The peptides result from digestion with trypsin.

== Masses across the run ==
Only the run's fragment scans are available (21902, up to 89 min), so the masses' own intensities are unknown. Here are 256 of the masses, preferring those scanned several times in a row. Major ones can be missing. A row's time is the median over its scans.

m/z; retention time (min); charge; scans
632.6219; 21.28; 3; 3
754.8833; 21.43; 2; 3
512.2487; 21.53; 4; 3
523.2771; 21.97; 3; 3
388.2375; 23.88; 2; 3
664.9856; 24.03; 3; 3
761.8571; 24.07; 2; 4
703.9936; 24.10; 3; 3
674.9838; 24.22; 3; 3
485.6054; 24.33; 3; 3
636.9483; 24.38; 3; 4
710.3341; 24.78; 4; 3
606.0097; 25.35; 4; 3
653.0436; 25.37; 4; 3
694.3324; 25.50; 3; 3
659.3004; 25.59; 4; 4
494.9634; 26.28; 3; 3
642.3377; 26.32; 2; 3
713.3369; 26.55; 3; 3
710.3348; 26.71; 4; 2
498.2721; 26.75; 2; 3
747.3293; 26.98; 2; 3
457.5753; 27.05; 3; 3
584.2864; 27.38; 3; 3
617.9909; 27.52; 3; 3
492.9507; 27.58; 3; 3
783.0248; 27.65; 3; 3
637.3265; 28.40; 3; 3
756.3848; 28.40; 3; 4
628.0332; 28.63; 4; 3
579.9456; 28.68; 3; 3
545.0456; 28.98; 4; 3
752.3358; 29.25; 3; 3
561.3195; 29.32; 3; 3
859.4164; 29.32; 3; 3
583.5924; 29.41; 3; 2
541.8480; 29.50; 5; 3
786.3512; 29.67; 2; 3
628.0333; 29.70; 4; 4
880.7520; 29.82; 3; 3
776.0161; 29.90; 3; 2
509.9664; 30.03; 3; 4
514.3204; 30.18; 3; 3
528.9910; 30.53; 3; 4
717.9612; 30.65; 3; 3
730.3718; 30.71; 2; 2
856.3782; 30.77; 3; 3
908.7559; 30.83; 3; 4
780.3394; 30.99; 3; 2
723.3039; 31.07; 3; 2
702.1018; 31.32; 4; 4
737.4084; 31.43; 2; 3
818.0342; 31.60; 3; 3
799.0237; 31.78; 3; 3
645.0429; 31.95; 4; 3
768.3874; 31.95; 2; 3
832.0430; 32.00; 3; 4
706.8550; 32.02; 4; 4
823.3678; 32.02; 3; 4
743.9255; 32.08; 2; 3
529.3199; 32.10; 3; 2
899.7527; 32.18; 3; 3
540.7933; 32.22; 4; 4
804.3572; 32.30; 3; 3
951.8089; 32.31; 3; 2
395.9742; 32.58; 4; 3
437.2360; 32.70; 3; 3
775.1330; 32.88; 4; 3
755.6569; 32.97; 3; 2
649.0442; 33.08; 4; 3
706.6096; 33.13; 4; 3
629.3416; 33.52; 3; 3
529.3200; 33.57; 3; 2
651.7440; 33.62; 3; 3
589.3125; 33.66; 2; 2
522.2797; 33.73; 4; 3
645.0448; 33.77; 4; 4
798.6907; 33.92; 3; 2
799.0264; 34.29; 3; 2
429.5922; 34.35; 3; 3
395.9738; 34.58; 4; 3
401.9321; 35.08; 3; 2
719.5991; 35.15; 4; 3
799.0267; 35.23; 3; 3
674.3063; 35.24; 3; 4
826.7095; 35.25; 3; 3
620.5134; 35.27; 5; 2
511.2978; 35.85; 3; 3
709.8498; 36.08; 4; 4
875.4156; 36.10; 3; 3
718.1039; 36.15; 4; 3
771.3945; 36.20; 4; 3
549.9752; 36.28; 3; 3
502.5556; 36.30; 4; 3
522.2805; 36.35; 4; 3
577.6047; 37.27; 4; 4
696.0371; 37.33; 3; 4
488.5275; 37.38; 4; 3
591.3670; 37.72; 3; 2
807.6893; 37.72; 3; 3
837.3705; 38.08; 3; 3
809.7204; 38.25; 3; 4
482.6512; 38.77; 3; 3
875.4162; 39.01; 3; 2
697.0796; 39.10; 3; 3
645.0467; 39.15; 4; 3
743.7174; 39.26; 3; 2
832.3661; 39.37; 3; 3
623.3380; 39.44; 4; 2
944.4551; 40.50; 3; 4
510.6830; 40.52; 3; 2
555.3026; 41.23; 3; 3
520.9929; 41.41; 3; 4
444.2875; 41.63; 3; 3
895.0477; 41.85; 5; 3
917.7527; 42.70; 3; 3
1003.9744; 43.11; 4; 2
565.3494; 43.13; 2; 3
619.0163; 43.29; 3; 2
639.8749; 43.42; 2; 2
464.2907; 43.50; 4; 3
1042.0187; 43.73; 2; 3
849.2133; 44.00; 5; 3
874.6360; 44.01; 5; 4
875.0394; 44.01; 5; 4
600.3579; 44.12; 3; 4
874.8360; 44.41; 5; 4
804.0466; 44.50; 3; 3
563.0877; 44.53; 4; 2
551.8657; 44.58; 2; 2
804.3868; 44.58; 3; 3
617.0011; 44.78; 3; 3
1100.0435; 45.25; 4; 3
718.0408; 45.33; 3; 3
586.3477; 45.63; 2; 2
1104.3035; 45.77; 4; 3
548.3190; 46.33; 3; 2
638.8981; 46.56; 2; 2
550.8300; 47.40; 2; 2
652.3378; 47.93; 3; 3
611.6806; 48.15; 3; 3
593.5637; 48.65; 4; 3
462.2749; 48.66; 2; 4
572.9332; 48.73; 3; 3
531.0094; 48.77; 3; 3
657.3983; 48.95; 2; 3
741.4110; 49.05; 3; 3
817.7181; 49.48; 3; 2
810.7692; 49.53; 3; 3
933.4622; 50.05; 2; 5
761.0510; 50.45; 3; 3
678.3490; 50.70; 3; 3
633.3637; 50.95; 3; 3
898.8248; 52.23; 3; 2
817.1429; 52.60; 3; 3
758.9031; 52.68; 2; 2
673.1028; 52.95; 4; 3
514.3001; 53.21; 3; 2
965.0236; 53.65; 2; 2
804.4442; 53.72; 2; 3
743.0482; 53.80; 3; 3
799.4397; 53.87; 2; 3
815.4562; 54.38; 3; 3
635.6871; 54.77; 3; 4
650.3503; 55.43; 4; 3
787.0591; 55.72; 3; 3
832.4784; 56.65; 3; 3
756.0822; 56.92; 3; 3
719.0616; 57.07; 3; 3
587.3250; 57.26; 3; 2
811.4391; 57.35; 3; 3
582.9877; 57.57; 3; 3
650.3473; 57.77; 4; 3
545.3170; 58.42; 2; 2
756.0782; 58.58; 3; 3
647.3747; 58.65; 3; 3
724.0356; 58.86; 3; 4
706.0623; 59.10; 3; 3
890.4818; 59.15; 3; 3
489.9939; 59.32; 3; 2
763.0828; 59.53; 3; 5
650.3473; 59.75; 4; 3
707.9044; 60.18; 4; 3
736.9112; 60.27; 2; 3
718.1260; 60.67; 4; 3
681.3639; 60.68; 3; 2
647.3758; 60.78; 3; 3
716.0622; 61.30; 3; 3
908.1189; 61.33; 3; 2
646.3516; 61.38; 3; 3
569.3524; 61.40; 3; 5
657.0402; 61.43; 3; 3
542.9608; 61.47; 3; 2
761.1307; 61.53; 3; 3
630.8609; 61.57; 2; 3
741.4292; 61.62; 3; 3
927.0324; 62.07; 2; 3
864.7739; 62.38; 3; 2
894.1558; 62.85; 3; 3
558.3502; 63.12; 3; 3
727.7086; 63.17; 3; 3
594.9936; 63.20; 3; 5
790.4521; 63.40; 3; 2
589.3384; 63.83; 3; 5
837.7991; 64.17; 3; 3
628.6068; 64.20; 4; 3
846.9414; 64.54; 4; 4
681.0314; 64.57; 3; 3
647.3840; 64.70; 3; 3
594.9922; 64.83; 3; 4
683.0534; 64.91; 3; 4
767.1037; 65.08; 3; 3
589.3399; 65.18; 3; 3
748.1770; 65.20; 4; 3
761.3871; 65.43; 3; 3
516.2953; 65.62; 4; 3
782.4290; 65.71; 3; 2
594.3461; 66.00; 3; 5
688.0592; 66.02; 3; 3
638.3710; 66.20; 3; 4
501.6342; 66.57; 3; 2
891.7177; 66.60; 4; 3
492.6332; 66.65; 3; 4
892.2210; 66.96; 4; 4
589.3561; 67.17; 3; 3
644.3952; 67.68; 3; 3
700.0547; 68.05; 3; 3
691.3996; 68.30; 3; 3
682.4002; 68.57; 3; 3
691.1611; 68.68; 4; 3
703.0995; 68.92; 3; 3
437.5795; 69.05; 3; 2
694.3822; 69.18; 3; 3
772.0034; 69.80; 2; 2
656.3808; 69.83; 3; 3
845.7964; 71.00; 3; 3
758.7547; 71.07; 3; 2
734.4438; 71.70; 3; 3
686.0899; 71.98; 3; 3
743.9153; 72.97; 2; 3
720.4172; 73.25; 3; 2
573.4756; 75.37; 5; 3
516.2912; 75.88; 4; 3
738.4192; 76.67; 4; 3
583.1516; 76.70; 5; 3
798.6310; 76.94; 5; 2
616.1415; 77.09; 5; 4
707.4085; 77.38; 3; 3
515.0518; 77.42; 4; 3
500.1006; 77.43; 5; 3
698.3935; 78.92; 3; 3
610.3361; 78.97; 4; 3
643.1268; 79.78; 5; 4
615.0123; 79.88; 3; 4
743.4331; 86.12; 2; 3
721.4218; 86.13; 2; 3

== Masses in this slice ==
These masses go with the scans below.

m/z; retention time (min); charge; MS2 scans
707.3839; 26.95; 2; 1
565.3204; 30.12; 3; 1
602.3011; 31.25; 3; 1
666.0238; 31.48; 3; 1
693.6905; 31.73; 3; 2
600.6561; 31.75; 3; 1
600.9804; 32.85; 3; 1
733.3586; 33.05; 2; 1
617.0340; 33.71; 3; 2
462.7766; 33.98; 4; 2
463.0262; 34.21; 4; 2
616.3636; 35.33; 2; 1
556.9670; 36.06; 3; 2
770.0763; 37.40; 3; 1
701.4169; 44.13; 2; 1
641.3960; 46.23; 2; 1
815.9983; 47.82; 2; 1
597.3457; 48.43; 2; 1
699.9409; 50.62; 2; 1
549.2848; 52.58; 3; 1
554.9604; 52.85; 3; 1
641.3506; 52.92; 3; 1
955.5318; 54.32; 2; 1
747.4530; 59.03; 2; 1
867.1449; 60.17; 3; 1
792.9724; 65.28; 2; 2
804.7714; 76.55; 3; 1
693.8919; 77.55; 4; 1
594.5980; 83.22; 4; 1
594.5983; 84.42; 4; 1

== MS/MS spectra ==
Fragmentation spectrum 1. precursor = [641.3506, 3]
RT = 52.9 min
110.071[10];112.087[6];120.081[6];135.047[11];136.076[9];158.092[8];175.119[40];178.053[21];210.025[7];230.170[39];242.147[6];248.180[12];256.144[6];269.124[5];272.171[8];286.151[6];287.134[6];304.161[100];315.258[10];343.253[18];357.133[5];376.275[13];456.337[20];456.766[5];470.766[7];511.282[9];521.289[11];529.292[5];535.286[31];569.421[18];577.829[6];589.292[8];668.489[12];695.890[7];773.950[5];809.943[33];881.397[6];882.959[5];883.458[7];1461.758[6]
Top hit: [+229.1629]-LILVC[+57.0215]GRYEGIDER (prob. 99%)
Fragment matches: y2+ at 304.16 | y1+ at 175.12 | intact tag at 230.17 | b12++ at 809.94 | b2+ at 456.34 | b1+ at 343.25 | b3+ at 569.42 | b4+ at 668.49 | a1+ at 315.26 | immonium Y at 136.08 | y1-NH3+ at 158.09 | y5+ at 589.29 | b10++ at 695.89 | immonium R-NH3 at 112.09 | y2-NH3+ at 287.13 | y2-H2O+ at 286.15 | y7+ at 881.40

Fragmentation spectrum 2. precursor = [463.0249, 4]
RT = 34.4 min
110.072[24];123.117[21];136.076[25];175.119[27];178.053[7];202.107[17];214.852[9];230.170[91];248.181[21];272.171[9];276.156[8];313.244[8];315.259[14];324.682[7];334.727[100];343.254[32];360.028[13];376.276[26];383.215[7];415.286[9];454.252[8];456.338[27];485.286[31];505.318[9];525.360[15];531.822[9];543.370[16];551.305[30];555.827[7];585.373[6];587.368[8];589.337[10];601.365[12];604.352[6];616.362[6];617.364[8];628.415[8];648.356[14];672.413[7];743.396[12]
Top hit: [+229.1629]-ILSEN[+0.9840]GK[+229.1629]PPAAHR (prob. 98%)
Fragment matches: intact tag at 230.17 | b1+ at 343.25 | y5+ at 551.31 | y1+ at 175.12 | b2+ at 456.34 | immonium H at 110.07 | b3+ at 543.37 | b3-H2O+ at 525.36 | y6+ at 648.36 | a1+ at 315.26 | b7++ at 601.37 | y9++ at 589.34 | y8++ at 531.82 | y5++ at 276.16 | y4+ at 454.25 | y6++ at 324.68 | b4+ at 672.41 | y3+ at 383.22

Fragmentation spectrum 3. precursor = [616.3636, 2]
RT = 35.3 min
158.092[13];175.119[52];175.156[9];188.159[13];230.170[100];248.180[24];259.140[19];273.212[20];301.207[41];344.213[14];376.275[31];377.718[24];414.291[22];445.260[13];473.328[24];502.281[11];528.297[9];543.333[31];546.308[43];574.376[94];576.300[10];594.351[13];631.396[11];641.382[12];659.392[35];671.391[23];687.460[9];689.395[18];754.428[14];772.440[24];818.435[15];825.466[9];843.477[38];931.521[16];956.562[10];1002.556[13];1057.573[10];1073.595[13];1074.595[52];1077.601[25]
Top hit: [+229.1629]-AIEQTAITR (prob. 99%)
Fragment matches: intact tag at 230.17 | y1+ at 175.12 | b1+ at 301.21 | b6+ at 843.48 | b3+ at 543.33 | b5+ at 772.44 | b4+ at 671.39 | b2+ at 414.29 | a1+ at 273.21 | y2-NH3+ at 259.14 | y6+ at 689.40 | y8+ at 931.52 | y7+ at 818.44 | b5-H2O+ at 754.43 | y1-NH3+ at 158.09 | b7+ at 956.56 | b6-H2O+ at 825.47
Apparently also in the isolation window: [+229.1629]-NTTIPTK[+229.1629], charge 2, m/z 616.89; its peaks: y1+ at 376.28 | b2+ at 445.26 | b3+ at 546.31 | y3+ at 574.38 | b4+ at 659.39 | y4+ at 687.46

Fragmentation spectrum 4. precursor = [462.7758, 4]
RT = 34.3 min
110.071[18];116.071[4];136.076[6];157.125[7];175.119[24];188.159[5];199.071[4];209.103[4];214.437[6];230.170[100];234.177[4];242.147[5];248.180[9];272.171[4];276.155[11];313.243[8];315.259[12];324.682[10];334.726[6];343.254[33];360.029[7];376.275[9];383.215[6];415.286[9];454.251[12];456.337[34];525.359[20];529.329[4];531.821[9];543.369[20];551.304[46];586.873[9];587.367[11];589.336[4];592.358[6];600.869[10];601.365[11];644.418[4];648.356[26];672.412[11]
Relative to scan 2, the neutral mass is about 1.00 Da lighter. The peaks in common include that scan's y1+, y3+, y4+, y5+, y5++, y6+, y6++ and y8++. Shifted by that mass, divided by the ion's charge: that scan's b7++ to 600.87.
Top hit: [+229.1629]-ILSENGK[+229.1629]PPAAHR (prob. 99%)
Fragment matches: intact tag at 230.17 | y5+ at 551.30 | b2+ at 456.34 | b1+ at 343.25 | y6+ at 648.36 | y1+ at 175.12 | b3+ at 543.37 | b3-H2O+ at 525.36 | immonium H at 110.07 | y4+ at 454.25 | a1+ at 315.26 | y5++ at 276.16 | b4+ at 672.41 | y6++ at 324.68 | b7++ at 600.87 | y8++ at 531.82 | int(GK[+229.1629]) at 415.29 | y3+ at 383.22 | b7-NH3++ at 592.36 | a4+ at 644.42 | int(NGK[+229.1629]) at 529.33 | int(AH) at 209.10

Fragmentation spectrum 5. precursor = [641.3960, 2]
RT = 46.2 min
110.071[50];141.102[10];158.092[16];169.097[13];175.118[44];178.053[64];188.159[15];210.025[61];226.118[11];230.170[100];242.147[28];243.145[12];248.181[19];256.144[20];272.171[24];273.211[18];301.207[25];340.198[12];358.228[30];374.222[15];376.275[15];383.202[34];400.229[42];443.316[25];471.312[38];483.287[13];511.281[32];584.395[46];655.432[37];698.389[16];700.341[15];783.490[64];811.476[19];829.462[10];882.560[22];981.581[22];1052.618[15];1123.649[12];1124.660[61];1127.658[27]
Top hit: [+229.1629]-AGILAQVPAGR (prob. 99%)
Fragment matches: intact tag at 230.17 | b6+ at 783.49 | b4+ at 584.40 | y1+ at 175.12 | y4+ at 400.23 | b3+ at 471.31 | b5+ at 655.43 | y4-NH3+ at 383.20 | b2+ at 358.23 | a3+ at 443.32 | b1+ at 301.21 | b7+ at 882.56 | y10+ at 981.58 | y8+ at 811.48 | a1+ at 273.21 | y7+ at 698.39 | y1-NH3+ at 158.09 | int(PA) at 169.10 | int(PAG) at 226.12 | int(PA-CO) at 141.10

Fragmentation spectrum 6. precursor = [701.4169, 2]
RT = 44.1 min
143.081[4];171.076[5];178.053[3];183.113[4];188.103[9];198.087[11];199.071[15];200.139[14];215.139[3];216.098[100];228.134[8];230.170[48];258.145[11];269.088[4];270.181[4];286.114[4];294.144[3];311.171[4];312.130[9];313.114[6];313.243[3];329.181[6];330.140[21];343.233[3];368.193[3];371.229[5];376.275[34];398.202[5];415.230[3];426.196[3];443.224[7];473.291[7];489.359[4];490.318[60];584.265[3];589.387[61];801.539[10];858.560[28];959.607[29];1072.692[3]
Top hit: NTNITGVIVNK[+229.1629] (prob. 99%)
Fragment matches: b2+ at 216.10 | y3+ at 589.39 | y2+ at 490.32 | intact tag at 230.17 | y1+ at 376.28 | y7+ at 959.61 | y6+ at 858.56 | b3+ at 330.14 | b2-NH3+ at 199.07 | int(NI-CO) at 200.14 | int(TGV) at 258.15 | b2-H2O+ at 198.09 | y5+ at 801.54 | b3-H2O+ at 312.13 | a2+ at 188.10 | int(NI) at 228.13 | y2-NH3+ at 473.29 | b4+ at 443.22 | int(TNI) at 329.18 | b3-NH3+ at 313.11 | int(ITGV) at 371.23 | int(TNI-H2O) at 311.17 | int(GVI) at 270.18 | int(IT) at 215.14 | a4+ at 415.23 | b4-NH3+ at 426.20 | y8+ at 1072.69 | b6-NH3+ at 584.27

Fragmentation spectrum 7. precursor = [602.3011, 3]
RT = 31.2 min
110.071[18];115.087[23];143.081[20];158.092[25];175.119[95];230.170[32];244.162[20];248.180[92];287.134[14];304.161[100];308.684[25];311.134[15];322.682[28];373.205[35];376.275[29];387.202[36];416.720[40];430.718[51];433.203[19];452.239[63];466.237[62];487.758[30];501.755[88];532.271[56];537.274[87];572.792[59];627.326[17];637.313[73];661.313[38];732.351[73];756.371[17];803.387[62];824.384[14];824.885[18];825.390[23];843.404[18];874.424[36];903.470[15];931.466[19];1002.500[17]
Top hit: [+229.1629]-REEESAAAAEVEER (prob. 99%)
Fragment matches: y2+ at 304.16 | y1+ at 175.12 | b7++ at 501.76 | b8++ at 537.27 | y6+ at 732.35 | b10++ at 637.31 | b6++ at 466.24 | y7+ at 803.39 | b9++ at 572.79 | y4+ at 532.27 | b5++ at 430.72 | y5+ at 661.31 | y8+ at 874.42 | b4++ at 387.20 | intact tag at 230.17 | b3++ at 322.68 | y1-NH3+ at 158.09 | int(AA-CO) at 115.09 | int(AA) at 143.08 | y3+ at 433.20 | b6+ at 931.47 | b5-NH3+ at 843.40 | b4-NH3+ at 756.37 | b7+ at 1002.50 | b3-NH3+ at 627.33 | a6+ at 903.47 | y2-NH3+ at 287.13

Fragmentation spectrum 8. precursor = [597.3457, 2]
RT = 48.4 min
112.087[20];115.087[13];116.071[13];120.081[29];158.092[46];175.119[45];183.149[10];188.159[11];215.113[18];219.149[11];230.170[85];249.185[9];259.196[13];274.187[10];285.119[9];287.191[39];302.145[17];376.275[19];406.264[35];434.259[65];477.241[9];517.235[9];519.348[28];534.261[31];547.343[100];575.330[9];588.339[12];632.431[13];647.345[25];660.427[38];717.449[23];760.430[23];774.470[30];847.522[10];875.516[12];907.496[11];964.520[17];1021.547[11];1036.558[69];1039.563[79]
Top hit: [+229.1629]-GFLIGGTSGR (prob. 99%)
Fragment matches: b3+ at 547.34 | intact tag at 230.17 | b2+ at 434.26 | y1-NH3+ at 158.09 | y1+ at 175.12 | b1+ at 287.19 | b4+ at 660.43 | a2+ at 406.26 | y6+ at 534.26 | b6+ at 774.47 | immonium F at 120.08 | a3+ at 519.35 | y7+ at 647.35 | y8+ at 760.43 | b5+ at 717.45 | immonium R-NH3 at 112.09 | y2-NH3+ at 215.11 | y3-NH3+ at 302.15 | a1+ at 259.20 | a4+ at 632.43 | precursor-H2O++ at 588.34 | b7+ at 875.52 | y9+ at 907.50 | a7+ at 847.52 | y5+ at 477.24 | y6-NH3+ at 517.24

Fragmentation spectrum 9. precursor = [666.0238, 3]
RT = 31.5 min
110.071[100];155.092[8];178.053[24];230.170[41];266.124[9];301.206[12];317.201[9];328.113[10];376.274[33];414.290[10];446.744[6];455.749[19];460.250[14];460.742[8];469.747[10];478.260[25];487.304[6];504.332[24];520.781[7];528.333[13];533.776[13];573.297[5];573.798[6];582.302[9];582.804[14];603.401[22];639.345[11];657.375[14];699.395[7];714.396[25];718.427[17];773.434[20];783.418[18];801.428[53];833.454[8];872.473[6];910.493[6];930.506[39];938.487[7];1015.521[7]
Top hit: [+229.1629]-ALNEGSHQPDDVQK[+229.1629] (prob. 99%)
Fragment matches: immonium H at 110.07 | b6+ at 801.43 | intact tag at 230.17 | y6+ at 930.51 | y1+ at 376.27 | b5+ at 714.40 | y2+ at 504.33 | y3+ at 603.40 | a6+ at 773.43 | b6-H2O+ at 783.42 | y4+ at 718.43 | b4+ at 657.38 | b8++ at 533.78 | b3+ at 528.33 | b1+ at 301.21 | b7++ at 469.75 | b2+ at 414.29 | int(PDD) at 328.11 | int(HQ) at 266.12 | b9++ at 582.30 | y5+ at 833.45 | b7-H2O++ at 460.74 | b7+ at 938.49 | y7-H2O++ at 520.78 | b9-H2O++ iso1 at 573.80 | y2-NH3+ at 487.30 | a7+ at 910.49 | b9-H2O++ at 573.30

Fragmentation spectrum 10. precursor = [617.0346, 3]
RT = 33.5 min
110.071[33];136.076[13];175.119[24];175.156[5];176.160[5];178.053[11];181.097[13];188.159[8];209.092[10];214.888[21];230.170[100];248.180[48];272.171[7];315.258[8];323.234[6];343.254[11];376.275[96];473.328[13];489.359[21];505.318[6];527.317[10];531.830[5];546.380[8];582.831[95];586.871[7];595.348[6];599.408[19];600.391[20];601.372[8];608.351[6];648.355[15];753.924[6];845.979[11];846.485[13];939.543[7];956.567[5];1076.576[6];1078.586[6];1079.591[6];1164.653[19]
Top hit: [+229.1629]-ILSENGK[+229.1629]PPAAHR via the M+1 peak (prob. 65%); or anything else (prob. 35%)
Fragment matches: intact tag at 230.17 | immonium H at 110.07 | y1+ at 175.12 | y6+ at 648.36 | b1+ at 343.25 | a1+ at 315.26 | y8++ at 531.83

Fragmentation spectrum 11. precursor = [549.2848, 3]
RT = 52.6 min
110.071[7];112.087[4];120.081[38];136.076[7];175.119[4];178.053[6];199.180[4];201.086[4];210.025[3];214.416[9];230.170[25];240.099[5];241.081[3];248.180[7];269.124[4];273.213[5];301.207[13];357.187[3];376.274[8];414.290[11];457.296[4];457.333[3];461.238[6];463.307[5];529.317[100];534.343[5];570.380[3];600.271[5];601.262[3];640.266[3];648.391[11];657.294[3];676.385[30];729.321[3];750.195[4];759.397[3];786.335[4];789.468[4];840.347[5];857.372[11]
Top hit: [+229.1629]-ALDFIAERENQQ[-17.0265] (prob. 35%); or [+229.1629]-ALDFIAERENQ[-17.0265]Q (prob. 35%); or anything else (prob. 30%)
Fragment matches for the leading candidate: b3+ at 529.32 | immonium F at 120.08 | b4+ at 676.39 | intact tag at 230.17 | b1+ at 301.21 | y7+ at 857.37 | a4+ at 648.39 | b2+ at 414.29 | int(FIAE) at 461.24 | y7-NH3+ at 840.35 | a1+ at 273.21 | y2-H2O+ at 240.10 | y6+ at 786.34 | int(AE) at 201.09 | immonium R-NH3 at 112.09 | b5+ at 789.47 | int(AER) at 357.19 | y5-NH3+ at 640.27 | y5+ at 657.29 | y2-NH3+ at 241.08

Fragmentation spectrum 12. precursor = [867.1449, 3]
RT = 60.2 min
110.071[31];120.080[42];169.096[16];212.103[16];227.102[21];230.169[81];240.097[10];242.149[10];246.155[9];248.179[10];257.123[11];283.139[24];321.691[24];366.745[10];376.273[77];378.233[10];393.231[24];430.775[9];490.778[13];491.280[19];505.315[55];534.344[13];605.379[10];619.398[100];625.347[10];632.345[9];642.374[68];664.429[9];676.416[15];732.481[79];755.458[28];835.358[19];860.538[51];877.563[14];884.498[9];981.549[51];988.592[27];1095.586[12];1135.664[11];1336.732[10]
Top hit: [+229.1629]-YLLLQQFSNPANPEIHEK[+229.1629] (prob. 99%)
Fragment matches: b3+ at 619.40 | intact tag at 230.17 | b4+ at 732.48 | y1+ at 376.27 | y3+ at 642.37 | y2+ at 505.32 | b5+ at 860.54 | y6+ at 981.55 | immonium F at 120.08 | immonium H at 110.07 | y4+ at 755.46 | b6+ at 988.59 | int(NPA) at 283.14 | b1+ at 393.23 | y3++ at 321.69 | int(PE) at 227.10 | y6++ at 491.28 | int(NP) at 212.10 | int(PA) at 169.10 | y7+ at 1095.59 | b7+ at 1135.66 | int(QQ) at 257.12 | b9+ at 1336.73 | y4++ at 378.23 | int(LQ) at 242.15 | y3-NH3+ at 625.35 | y5+ at 884.50 | y9++ at 632.35

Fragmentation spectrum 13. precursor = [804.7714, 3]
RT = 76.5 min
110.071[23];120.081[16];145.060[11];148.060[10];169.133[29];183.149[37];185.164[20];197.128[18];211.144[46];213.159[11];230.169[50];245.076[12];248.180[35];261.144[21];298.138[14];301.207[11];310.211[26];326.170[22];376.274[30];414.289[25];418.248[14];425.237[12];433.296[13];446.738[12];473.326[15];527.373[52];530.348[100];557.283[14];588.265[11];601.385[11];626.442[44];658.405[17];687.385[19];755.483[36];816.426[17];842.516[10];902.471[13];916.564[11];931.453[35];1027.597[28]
Top hit: [+229.1629]-AILVESGQPVEFDEPLVVIE (prob. 90%)
Fragment matches: b3+ at 527.37 | intact tag at 230.17 | b4+ at 626.44 | b5+ at 755.48 | b8+ at 1027.60 | int(PLV) at 310.21 | b2+ at 414.29 | int(PVE) at 326.17 | y2+ at 261.14 | immonium F at 120.08 | b1+ at 301.21 | int(PVEFD) at 588.27 | b6+ at 842.52 | y1+ at 148.06
Apparently also in the isolation window: [+229.1629]-STPTAEDVTAPLVDEGAPGK[+229.1629], charge 3, m/z 805.10; its peaks: y1+ at 376.27 | b2+ at 418.25 | y2+ at 433.30 | y3+ at 530.35 | y4+ at 601.39 | y5+ at 658.41 | b5+ at 687.39 | b6+ at 816.43 | y7+ at 902.47 | b7+ at 931.45

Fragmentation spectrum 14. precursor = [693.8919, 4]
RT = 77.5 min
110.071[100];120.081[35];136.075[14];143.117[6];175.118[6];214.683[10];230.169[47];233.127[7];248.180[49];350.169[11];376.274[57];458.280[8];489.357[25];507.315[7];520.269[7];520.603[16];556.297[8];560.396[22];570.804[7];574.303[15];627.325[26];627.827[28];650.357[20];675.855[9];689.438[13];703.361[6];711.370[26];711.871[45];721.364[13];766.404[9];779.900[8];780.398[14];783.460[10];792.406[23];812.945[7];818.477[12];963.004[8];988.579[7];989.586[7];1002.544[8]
Top hit: [+229.1629]-DAASFAPLHNPAHLIGIEEALK[+229.1629] (prob. 99%)
Fragment matches: immonium H at 110.07 | y1+ at 376.27 | intact tag at 230.17 | b12++ iso1 at 711.87 | immonium F at 120.08 | b10++ iso1 at 627.83 | b10++ at 627.33 | b12++ at 711.37 | y2+ at 489.36 | b6+ at 792.41 | y3+ at 560.40 | b4+ at 574.30 | b13++ iso1 at 780.40 | b5+ at 721.36 | y4+ at 689.44 | y5+ at 818.48 | b11++ at 675.86 | b13++ at 779.90 | b4-H2O+ at 556.30 | b8+ at 1002.54 | y7+ iso1 at 989.59 | y7+ at 988.58 | b13+++ at 520.27 | b5-H2O+ at 703.36

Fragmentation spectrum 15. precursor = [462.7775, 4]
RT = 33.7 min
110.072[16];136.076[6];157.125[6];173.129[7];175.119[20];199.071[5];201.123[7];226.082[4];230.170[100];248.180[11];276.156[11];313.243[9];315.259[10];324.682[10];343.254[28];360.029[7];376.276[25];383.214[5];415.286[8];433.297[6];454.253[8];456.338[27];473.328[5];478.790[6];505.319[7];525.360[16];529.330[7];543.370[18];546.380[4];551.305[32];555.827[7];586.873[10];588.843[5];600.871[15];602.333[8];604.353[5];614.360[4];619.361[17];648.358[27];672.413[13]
Same precursor as scan 4. Recurring here: scan 4's b7++, y1+, y3+, y4+, y5+, y5++, y6+ and y6++.
Top hit: [+229.1629]-ILSENGK[+229.1629]PPAAHR (prob. 99%)
Fragment matches: intact tag at 230.17 | y5+ at 551.31 | b1+ at 343.25 | y6+ at 648.36 | b2+ at 456.34 | y1+ at 175.12 | b3+ at 543.37 | b3-H2O+ at 525.36 | immonium H at 110.07 | b7++ at 600.87 | b4+ at 672.41 | y5++ at 276.16 | y6++ at 324.68 | a1+ at 315.26 | int(GK[+229.1629]) at 415.29 | y4+ at 454.25 | int(LS-CO) at 173.13 | int(NGK[+229.1629]) at 529.33 | int(LS) at 201.12 | y3+ at 383.21 | y9++ at 588.84

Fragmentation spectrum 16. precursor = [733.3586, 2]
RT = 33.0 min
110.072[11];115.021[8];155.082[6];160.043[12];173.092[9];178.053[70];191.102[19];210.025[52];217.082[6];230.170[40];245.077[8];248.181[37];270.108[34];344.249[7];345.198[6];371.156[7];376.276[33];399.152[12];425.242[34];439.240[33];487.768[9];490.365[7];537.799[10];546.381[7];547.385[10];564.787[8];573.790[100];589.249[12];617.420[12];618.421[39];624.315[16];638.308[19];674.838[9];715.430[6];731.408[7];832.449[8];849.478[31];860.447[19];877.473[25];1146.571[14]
Top hit: [+229.1629]-RFGGTEPGDETA (prob. 90%)
Fragment matches: b9++ at 573.79 | intact tag at 230.17 | int(PGD) at 270.11 | b6++ at 439.24 | a6+ at 849.48 | b6+ at 877.47 | y2+ at 191.10 | b6-NH3+ at 860.45 | b10++ at 638.31 | b9+ at 1146.57 | y6+ at 589.25 | int(EPGD) at 399.15 | b7++ at 487.77 | y2-H2O+ at 173.09 | b9-H2O++ at 564.79 | b5-NH3+ at 731.41

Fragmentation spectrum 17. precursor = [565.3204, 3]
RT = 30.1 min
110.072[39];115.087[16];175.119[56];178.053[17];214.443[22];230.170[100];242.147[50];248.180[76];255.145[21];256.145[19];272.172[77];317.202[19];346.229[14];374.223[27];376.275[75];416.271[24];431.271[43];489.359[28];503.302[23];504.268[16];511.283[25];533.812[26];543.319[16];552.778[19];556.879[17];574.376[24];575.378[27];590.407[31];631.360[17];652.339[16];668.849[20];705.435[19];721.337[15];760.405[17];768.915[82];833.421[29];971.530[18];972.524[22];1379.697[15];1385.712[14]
Top hit: [+229.1629]-SVSQSDRDTLK[+229.1629] (prob. 99%)
Fragment matches: intact tag at 230.17 | y1+ at 376.28 | y5++ at 431.27 | y3+ at 590.41 | b6+ at 833.42 | y2+ at 489.36 | b2+ at 416.27 | b3+ at 503.30 | b8++ at 552.78 | y4+ at 705.44 | b1+ at 317.20 | b4+ at 631.36

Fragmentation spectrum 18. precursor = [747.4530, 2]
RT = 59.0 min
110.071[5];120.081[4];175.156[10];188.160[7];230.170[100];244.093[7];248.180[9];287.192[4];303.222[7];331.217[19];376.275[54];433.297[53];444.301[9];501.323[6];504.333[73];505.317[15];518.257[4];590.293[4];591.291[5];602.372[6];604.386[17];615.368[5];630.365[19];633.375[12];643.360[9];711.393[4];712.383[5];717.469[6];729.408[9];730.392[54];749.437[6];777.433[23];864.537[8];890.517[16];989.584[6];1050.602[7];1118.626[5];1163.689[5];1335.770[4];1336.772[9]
Top hit: [+229.1629]-TLGEFIVEK[+229.1629] (prob. 99%)
Fragment matches: intact tag at 230.17 | y1+ at 376.28 | b5+ at 777.43 | b4+ at 630.37 | b1+ at 331.22 | y3+ at 604.39 | b6+ at 890.52 | y2+ at 505.32 | b2+ at 444.30 | y5+ at 864.54 | a1+ at 303.22 | y7+ at 1050.60 | y4+ at 717.47 | b7+ at 989.58 | a5+ at 749.44 | b3+ at 501.32 | a4+ at 602.37 | b8+ at 1118.63 | y8+ at 1163.69 | immonium F at 120.08

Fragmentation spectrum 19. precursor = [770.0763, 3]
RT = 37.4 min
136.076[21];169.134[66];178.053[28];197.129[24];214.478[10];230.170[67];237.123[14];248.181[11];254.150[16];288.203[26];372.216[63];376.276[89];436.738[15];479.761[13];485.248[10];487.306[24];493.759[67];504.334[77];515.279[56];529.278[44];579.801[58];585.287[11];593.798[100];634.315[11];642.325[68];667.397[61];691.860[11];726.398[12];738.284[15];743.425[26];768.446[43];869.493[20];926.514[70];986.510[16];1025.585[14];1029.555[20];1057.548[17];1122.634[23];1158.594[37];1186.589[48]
Top hit: [+229.1629]-LREDENAEPVGTTYQK[+229.1629] (prob. 99%)
Fragment matches: b8++ at 593.80 | y1+ at 376.28 | y2+ at 504.33 | y6+ at 926.51 | b9++ at 642.33 | intact tag at 230.17 | b6++ at 493.76 | int(PV-CO) at 169.13 | b4++ at 372.22 | y3+ at 667.40 | b8+ at 1186.59 | b7++ at 529.28 | y4+ at 768.45 | a8+ at 1158.59 | b4+ at 743.43 | y2-NH3+ at 487.31 | int(PV) at 197.13 | y8+ at 1122.63 | immonium Y at 136.08 | y5+ at 869.49 | a7+ at 1029.56 | b7+ at 1057.55 | int(PVG) at 254.15 | b6+ at 986.51 | b5++ at 436.74 | y7+ at 1025.59 | b4-NH3+ at 726.40 | b10++ at 691.86 | b8-NH3++ at 585.29 | b6-NH3++ at 485.25

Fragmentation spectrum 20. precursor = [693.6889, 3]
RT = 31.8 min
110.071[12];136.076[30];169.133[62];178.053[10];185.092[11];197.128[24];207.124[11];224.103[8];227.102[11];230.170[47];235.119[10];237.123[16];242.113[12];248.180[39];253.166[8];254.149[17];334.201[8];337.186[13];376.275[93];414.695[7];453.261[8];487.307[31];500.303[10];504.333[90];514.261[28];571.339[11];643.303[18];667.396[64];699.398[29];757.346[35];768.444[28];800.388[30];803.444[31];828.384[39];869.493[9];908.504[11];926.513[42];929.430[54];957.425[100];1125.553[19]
Relative to scan 19, this peptide measures about 229.16 Da lighter. The peaks in common include scan 19's y1+, y2+, y3+, y4+, y5+ and y6+. Shifted by that mass, divided by the ion's charge: that scan's b4+ to 514.26, b6+ to 757.35, b7+ to 828.38, b7++ to 414.70, b8+ to 957.43.
Top hit: LREDENAEPVGTTYQK[+229.1629] (prob. 99%)
Fragment matches: b8+ at 957.43 | y1+ at 376.28 | y2+ at 504.33 | y3+ at 667.40 | int(PV-CO) at 169.13 | a8+ at 929.43 | intact tag at 230.17 | y6+ at 926.51 | b7+ at 828.38 | b6+ at 757.35 | y2-NH3+ at 487.31 | a7+ at 800.39 | immonium Y at 136.08 | b4+ at 514.26 | y4+ at 768.44 | int(PV) at 197.13 | b5+ at 643.30 | int(PVG) at 254.15 | int(EP) at 227.10 | y6-H2O+ at 908.50 | y5+ at 869.49 | b2-NH3+ at 253.17 | y3++ at 334.20 | b7++ at 414.70

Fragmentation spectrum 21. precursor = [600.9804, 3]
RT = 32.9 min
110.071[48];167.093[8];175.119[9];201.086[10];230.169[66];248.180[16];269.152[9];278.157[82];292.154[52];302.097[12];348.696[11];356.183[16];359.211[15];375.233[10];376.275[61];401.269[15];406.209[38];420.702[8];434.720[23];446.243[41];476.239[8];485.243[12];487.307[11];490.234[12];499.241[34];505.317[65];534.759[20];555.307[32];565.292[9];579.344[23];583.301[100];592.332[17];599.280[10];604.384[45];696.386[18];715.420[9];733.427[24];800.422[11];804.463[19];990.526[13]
Top hit: [+229.1629]-ESHLN[+0.9840]GEAEVEK[+229.1629] (prob. 90%)
Fragment matches: b3+ at 583.30 | intact tag at 230.17 | y2+ at 505.32 | y1+ at 376.28 | b3++ at 292.15 | immonium H at 110.07 | y3+ at 604.38 | b2+ at 446.24 | b5++ at 406.21 | b7++ at 499.24 | a3+ at 555.31 | y4+ at 733.43 | b6++ at 434.72 | b8++ at 534.76 | y5+ at 804.46 | b4+ at 696.39 | b1+ at 359.21 | y7+ at 990.53 | b7-H2O++ at 490.23 | int(N[+0.9840]GE) at 302.10 | y2-H2O+ at 487.31 | b4++ at 348.70 | b9++ at 599.28 | int(EA) at 201.09 | b3-H2O+ at 565.29 | y4-H2O+ at 715.42

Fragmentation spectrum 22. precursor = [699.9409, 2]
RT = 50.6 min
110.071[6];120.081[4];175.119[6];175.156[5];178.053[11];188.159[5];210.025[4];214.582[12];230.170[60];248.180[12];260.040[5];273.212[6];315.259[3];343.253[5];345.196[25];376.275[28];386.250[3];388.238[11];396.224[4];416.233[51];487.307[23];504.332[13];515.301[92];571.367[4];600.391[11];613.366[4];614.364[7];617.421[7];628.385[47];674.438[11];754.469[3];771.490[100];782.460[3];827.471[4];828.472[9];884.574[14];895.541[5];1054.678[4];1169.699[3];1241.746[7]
Top hit: [+229.1629]-DAVIPGLQK[+229.1629] (prob. 99%)
Fragment matches: y5+ at 771.49 | b3+ at 515.30 | intact tag at 230.17 | b2+ at 416.23 | b4+ at 628.39 | y1+ at 376.28 | b1+ at 345.20 | a3+ at 487.31 | y6+ at 884.57 | y2+ at 504.33 | y3-NH3+ at 600.39 | a2+ at 388.24 | y4+ at 674.44 | y3+ at 617.42 | b7+ at 895.54 | y8+ at 1054.68 | int(PGLQ) at 396.22 | y5-NH3+ at 754.47 | b6+ at 782.46 | y5++ at 386.25

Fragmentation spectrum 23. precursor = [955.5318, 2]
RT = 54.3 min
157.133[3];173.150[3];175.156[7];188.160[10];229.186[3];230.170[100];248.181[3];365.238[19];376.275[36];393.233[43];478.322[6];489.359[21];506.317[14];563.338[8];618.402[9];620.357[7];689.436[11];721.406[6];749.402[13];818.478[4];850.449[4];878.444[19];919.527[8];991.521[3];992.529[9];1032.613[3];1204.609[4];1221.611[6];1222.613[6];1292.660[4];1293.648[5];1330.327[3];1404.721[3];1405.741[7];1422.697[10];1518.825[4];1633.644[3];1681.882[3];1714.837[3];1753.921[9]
Top hit: [+229.1629]-YLGGEELTEAEIK[+229.1629] (prob. 99%)
Fragment matches: intact tag at 230.17 | b1+ at 393.23 | y1+ at 376.28 | y2+ at 489.36 | a1+ at 365.24 | b6+ at 878.44 | b2+ at 506.32 | b5+ at 749.40 | y4+ at 689.44 | y3+ at 618.40 | b3+ at 563.34 | y6+ at 919.53 | b4+ at 620.36 | b9+ iso1 at 1222.61 | a5+ at 721.41 | a2+ at 478.32 | b9+ at 1221.61 | a6+ at 850.45 | y5+ at 818.48 | b10+ at 1292.66 | b7+ at 991.52 | y7+ at 1032.61

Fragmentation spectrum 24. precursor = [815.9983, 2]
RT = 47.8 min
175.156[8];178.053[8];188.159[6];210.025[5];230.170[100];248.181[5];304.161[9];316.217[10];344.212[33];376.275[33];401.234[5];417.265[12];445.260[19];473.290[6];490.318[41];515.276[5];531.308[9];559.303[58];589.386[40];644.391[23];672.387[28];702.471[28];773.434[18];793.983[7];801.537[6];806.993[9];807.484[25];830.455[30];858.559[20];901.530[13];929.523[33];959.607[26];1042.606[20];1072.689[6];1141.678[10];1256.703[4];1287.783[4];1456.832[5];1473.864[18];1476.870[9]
Against scan 6, the neutral mass is about 229.16 Da heavier. The peaks in common include that scan's y1+, y2+, y3+, y5+, y6+, y7+ and y8+. Moved by the same mass: scan 6's b2+ to 445.26, b3+ to 559.30, b4+ to 672.39.
Top hit: [+229.1629]-NTNITGVIVNK[+229.1629] (prob. 99%)
Fragment matches: intact tag at 230.17 | b3+ at 559.30 | y2+ at 490.32 | y3+ at 589.39 | b1+ at 344.21 | y1+ at 376.28 | b7+ at 929.52 | b6+ at 830.46 | b4+ at 672.39 | y4+ at 702.47 | y7+ at 959.61 | precursor-NH3++ at 807.48 | y10++ at 644.39 | b8+ at 1042.61 | y6+ at 858.56 | b2+ at 445.26 | b5+ at 773.43 | a7+ at 901.53 | a2+ at 417.27 | a1+ at 316.22 | b9+ at 1141.68 | a3+ at 531.31 | precursor-H2O++ at 806.99 | y5+ at 801.54 | y8+ at 1072.69 | y2-NH3+ at 473.29 | y10+ at 1287.78

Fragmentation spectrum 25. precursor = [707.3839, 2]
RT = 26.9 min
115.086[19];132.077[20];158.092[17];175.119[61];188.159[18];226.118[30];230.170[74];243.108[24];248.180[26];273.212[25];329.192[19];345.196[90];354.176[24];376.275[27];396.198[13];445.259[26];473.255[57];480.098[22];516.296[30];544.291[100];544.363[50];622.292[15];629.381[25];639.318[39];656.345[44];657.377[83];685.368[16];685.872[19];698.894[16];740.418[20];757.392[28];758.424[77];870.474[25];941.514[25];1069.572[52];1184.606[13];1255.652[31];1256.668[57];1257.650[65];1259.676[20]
Top hit: [+229.1629]-DQAITPQQQR (prob. 99%)
Fragment matches: b3+ at 544.29 | b1+ at 345.20 | b4+ at 657.38 | b5+ at 758.42 | intact tag at 230.17 | y1+ at 175.12 | b2+ at 473.26 | y9+ at 1069.57 | y5+ at 656.35 | y5-NH3+ at 639.32 | a3+ at 516.30 | int(PQ) at 226.12 | y6+ at 757.39 | a2+ at 445.26 | y7+ at 870.47 | y8+ at 941.51 | a4+ at 629.38 | int(PQQ) at 354.18 | b5-H2O+ at 740.42 | y1-NH3+ at 158.09

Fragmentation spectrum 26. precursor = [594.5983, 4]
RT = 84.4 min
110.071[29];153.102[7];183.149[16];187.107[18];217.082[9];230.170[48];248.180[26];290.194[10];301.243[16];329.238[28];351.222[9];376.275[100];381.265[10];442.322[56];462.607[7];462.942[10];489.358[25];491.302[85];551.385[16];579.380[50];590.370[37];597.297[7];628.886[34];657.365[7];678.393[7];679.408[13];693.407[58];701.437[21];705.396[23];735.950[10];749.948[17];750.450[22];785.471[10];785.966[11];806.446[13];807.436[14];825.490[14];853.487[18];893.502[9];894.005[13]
Top hit: [+229.1629]-VLHPLPRVDEIATDVDK[+229.1629] (prob. 99%)
Fragment matches: y1+ at 376.28 | y2+ at 491.30 | b10++ at 693.41 | b2+ at 442.32 | b3+ at 579.38 | intact tag at 230.17 | y3+ at 590.37 | b9++ at 628.89 | immonium H at 110.07 | b1+ at 329.24 | y4+ at 705.40 | b11++ iso1 at 750.45 | b11++ at 749.95 | a3+ at 551.39 | a1+ at 301.24 | y5+ at 806.45 | b14++ iso1 at 894.01 | b12++ iso1 at 785.97 | b10+++ iso1 at 462.94 | b3++ at 290.19 | b12++ at 785.47 | int(TD) at 217.08 | b14++ at 893.50 | int(PLPRVD) at 678.39 | b10+++ at 462.61 | int(PRVDE) at 597.30

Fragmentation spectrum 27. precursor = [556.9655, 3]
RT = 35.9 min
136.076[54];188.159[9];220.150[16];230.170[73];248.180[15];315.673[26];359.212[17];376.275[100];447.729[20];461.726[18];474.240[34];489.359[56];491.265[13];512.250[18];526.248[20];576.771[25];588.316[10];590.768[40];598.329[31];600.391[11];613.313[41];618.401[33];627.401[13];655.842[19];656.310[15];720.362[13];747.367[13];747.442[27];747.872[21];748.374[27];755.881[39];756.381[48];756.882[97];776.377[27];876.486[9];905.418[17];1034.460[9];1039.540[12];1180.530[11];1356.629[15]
Top hit: [+229.1629]-EDRYEEEIK[+229.1629] (prob. 99%)
Fragment matches: y1+ at 376.28 | intact tag at 230.17 | y2+ at 489.36 | immonium Y at 136.08 | b3-NH3+ at 613.31 | b7++ at 590.77 | b2+ at 474.24 | y3+ at 618.40 | y7++ at 598.33 | b4-NH3+ at 776.38 | y4+ at 747.44 | b3++ at 315.67 | b6++ at 526.25 | y8++ at 655.84 | b5++ at 461.73 | b5-NH3+ at 905.42 | b1+ at 359.21 | y6+ at 1039.54 | b7+ at 1180.53 | y3-H2O+ at 600.39 | y5+ at 876.49 | b6-NH3+ at 1034.46

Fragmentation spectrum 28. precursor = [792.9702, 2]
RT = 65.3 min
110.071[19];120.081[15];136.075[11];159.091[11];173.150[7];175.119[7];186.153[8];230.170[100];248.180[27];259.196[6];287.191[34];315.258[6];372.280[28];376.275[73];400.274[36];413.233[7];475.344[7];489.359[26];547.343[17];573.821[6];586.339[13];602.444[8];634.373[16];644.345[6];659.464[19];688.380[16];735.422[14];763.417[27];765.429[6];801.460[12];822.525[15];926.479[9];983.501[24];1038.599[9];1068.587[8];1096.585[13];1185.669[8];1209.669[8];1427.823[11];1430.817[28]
Top hit: [+229.1629]-GIFSEYGLLK[+229.1629] (prob. 99%)
Fragment matches: intact tag at 230.17 | y1+ at 376.28 | b2+ at 400.27 | b1+ at 287.19 | a2+ at 372.28 | b5+ at 763.42 | y2+ at 489.36 | b7+ at 983.50 | y4+ at 659.46 | b3+ at 547.34 | b4+ at 634.37 | immonium F at 120.08 | y5+ at 822.53 | a5+ at 735.42 | b8+ at 1096.59 | immonium Y at 136.08 | b6+ at 926.48 | y7+ at 1038.60 | y3+ at 602.44 | b9+ at 1209.67 | a8+ at 1068.59 | y8+ at 1185.67 | a1+ at 259.20

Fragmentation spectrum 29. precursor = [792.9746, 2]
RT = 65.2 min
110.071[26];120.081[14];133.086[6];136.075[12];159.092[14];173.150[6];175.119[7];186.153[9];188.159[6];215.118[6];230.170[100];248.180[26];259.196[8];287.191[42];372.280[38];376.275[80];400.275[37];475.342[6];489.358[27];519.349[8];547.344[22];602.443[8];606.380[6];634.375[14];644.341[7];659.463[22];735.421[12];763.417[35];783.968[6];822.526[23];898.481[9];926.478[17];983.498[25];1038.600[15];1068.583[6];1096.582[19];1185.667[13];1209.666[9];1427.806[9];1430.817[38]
The same precursor as scan 28 and at about the same time. Shared peaks include that scan's b9+, y1+, y2+, y3+, y4+, y5+, y7+ and y8+.
Top hit: [+229.1629]-GIFSEYGLLK[+229.1629] (prob. 99%)
Fragment matches: intact tag at 230.17 | y1+ at 376.28 | b1+ at 287.19 | a2+ at 372.28 | b2+ at 400.28 | b5+ at 763.42 | y2+ at 489.36 | b7+ at 983.50 | y5+ at 822.53 | y4+ at 659.46 | b3+ at 547.34 | b8+ at 1096.58 | b6+ at 926.48 | y7+ at 1038.60 | b4+ at 634.38 | immonium F at 120.08 | y8+ at 1185.67 | a5+ at 735.42 | immonium Y at 136.08 | b9+ at 1209.67 | a6+ at 898.48 | a3+ at 519.35 | a1+ at 259.20 | y3+ at 602.44 | a8+ at 1068.58 | a4+ at 606.38 | precursor-H2O++ at 783.97

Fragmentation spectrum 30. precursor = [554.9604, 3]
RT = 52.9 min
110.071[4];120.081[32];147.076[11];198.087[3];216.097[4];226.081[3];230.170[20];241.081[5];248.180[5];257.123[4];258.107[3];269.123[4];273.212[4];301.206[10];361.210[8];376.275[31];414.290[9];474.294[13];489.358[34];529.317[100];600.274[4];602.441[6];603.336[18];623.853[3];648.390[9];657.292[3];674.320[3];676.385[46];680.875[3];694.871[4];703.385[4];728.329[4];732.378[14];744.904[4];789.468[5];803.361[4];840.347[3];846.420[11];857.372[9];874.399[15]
Top hit: [+229.1629]-ALDFIAERENQQ (prob. 99%)
Fragment matches: b3+ at 529.32 | b4+ at 676.39 | immonium F at 120.08 | intact tag at 230.17 | y7+ at 874.40 | y1+ at 147.08 | b1+ at 301.21 | y7-NH3+ at 857.37 | a4+ at 648.39 | b2+ at 414.29 | b5+ at 789.47 | b10++ at 694.87 | y6+ at 803.36 | a1+ at 273.21 | y2-H2O+ at 257.12 | y5-NH3+ at 657.29 | y2-NH3+ at 258.11 | y5+ at 674.32
Apparently also in the isolation window: [+229.1629]-MLEENTNILK[+229.1629], charge 3, m/z 554.99; its peaks: y1+ at 376.28 | b2+ at 474.29 | y2+ at 489.36 | y3+ at 602.44 | b3+ at 603.34 | b4+ at 732.38 | b5+ at 846.42

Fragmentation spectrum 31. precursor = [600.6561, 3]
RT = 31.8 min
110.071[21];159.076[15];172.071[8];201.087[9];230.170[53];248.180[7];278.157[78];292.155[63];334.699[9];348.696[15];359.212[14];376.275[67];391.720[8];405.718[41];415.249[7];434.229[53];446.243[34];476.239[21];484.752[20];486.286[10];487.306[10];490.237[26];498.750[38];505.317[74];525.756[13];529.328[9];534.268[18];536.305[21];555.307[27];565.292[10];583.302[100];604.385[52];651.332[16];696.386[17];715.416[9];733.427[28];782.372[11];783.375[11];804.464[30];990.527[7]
Against scan 21, the neutral mass is about 0.97 Da lighter. Shared peaks include scan 21's b4+, b4++, y1+, y2+, y3+, y4+, y5+ and y7+. Moved by the same mass, divided by the ion's charge: that scan's b5++ to 405.72, b6++ to 434.23, b7++ to 498.75, b8++ to 534.27.
Top hit: [+229.1629]-ESHLNGEAEVEK[+229.1629] (prob. 99%)
Fragment matches: b3+ at 583.30 | y2+ at 505.32 | y1+ at 376.28 | b3++ at 292.16 | b6++ at 434.23 | intact tag at 230.17 | y3+ at 604.39 | b5++ at 405.72 | b7++ at 498.75 | b2+ at 446.24 | y5+ at 804.46 | y4+ at 733.43 | a3+ at 555.31 | b7-NH3++ at 490.24 | immonium H at 110.07 | b8++ at 534.27 | b4+ at 696.39 | b4++ at 348.70 | b1+ at 359.21 | b8-NH3++ at 525.76 | y2-H2O+ at 487.31 | b3-H2O+ at 565.29 | y4-H2O+ at 715.42 | int(EA) at 201.09 | int(NG) at 172.07 | y7+ at 990.53

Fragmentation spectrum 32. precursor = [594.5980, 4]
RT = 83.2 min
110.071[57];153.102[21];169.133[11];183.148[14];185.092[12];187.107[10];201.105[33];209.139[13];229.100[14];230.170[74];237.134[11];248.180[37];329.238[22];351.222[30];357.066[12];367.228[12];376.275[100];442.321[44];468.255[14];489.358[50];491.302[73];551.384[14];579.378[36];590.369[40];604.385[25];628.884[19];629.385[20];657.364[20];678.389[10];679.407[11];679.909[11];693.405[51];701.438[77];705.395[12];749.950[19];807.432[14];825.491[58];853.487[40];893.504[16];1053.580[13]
Same precursor as scan 26. Shared peaks include that scan's b9++, b10++, b11++, b14++, y1+, y2+, y3+ and y4+.
Top hit: [+229.1629]-VLHPLPRVDEIATDVDK[+229.1629] (prob. 99%)
Fragment matches: y1+ at 376.28 | intact tag at 230.17 | y2+ at 491.30 | immonium H at 110.07 | b10++ at 693.41 | b2+ at 442.32 | y3+ at 590.37 | b3+ at 579.38 | b1+ at 329.24 | b9++ iso1 at 629.39 | b11++ at 749.95 | b9++ at 628.88 | b14++ at 893.50 | int(PRVD) at 468.26 | a3+ at 551.38 | y4+ at 705.40 | int(PLPRVD) at 678.39

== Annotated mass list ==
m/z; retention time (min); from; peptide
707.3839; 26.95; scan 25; [+229.1629]-DQAITPQQQR
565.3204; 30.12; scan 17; [+229.1629]-SVSQSDRDTLK[+229.1629]
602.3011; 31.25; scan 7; [+229.1629]-REEESAAAAEVEER
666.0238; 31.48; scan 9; [+229.1629]-ALNEGSHQPDDVQK[+229.1629]
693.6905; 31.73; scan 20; LREDENAEPVGTTYQK[+229.1629]
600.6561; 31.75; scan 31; [+229.1629]-ESHLNGEAEVEK[+229.1629]
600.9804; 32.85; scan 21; [+229.1629]-ESHLN[+0.9840]GEAEVEK[+229.1629]
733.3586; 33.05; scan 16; [+229.1629]-RFGGTEPGDETA
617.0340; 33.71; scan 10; [+229.1629]-ILSENGK[+229.1629]PPAAHR via the M+1 peak (uncertain)
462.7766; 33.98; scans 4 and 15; [+229.1629]-ILSENGK[+229.1629]PPAAHR
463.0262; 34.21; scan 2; [+229.1629]-ILSEN[+0.9840]GK[+229.1629]PPAAHR
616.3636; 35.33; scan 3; [+229.1629]-AIEQTAITR
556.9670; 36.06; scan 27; [+229.1629]-EDRYEEEIK[+229.1629]
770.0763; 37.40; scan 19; [+229.1629]-LREDENAEPVGTTYQK[+229.1629]
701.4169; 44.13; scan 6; NTNITGVIVNK[+229.1629]
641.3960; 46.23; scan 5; [+229.1629]-AGILAQVPAGR
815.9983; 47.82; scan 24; [+229.1629]-NTNITGVIVNK[+229.1629]
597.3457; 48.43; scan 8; [+229.1629]-GFLIGGTSGR
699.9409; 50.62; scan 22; [+229.1629]-DAVIPGLQK[+229.1629]
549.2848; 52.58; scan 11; [+229.1629]-ALDFIAERENQQ[-17.0265] (only a guess)
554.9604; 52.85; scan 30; [+229.1629]-ALDFIAERENQQ
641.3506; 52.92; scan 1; [+229.1629]-LILVC[+57.0215]GRYEGIDER
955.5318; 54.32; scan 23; [+229.1629]-YLGGEELTEAEIK[+229.1629]
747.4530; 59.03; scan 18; [+229.1629]-TLGEFIVEK[+229.1629]
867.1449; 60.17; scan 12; [+229.1629]-YLLLQQFSNPANPEIHEK[+229.1629]
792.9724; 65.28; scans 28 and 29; [+229.1629]-GIFSEYGLLK[+229.1629]
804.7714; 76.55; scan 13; [+229.1629]-AILVESGQPVEFDEPLVVIE
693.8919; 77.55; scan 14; [+229.1629]-DAASFAPLHNPAHLIGIEEALK[+229.1629]
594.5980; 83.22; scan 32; [+229.1629]-VLHPLPRVDEIATDVDK[+229.1629]
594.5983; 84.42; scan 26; [+229.1629]-VLHPLPRVDEIATDVDK[+229.1629]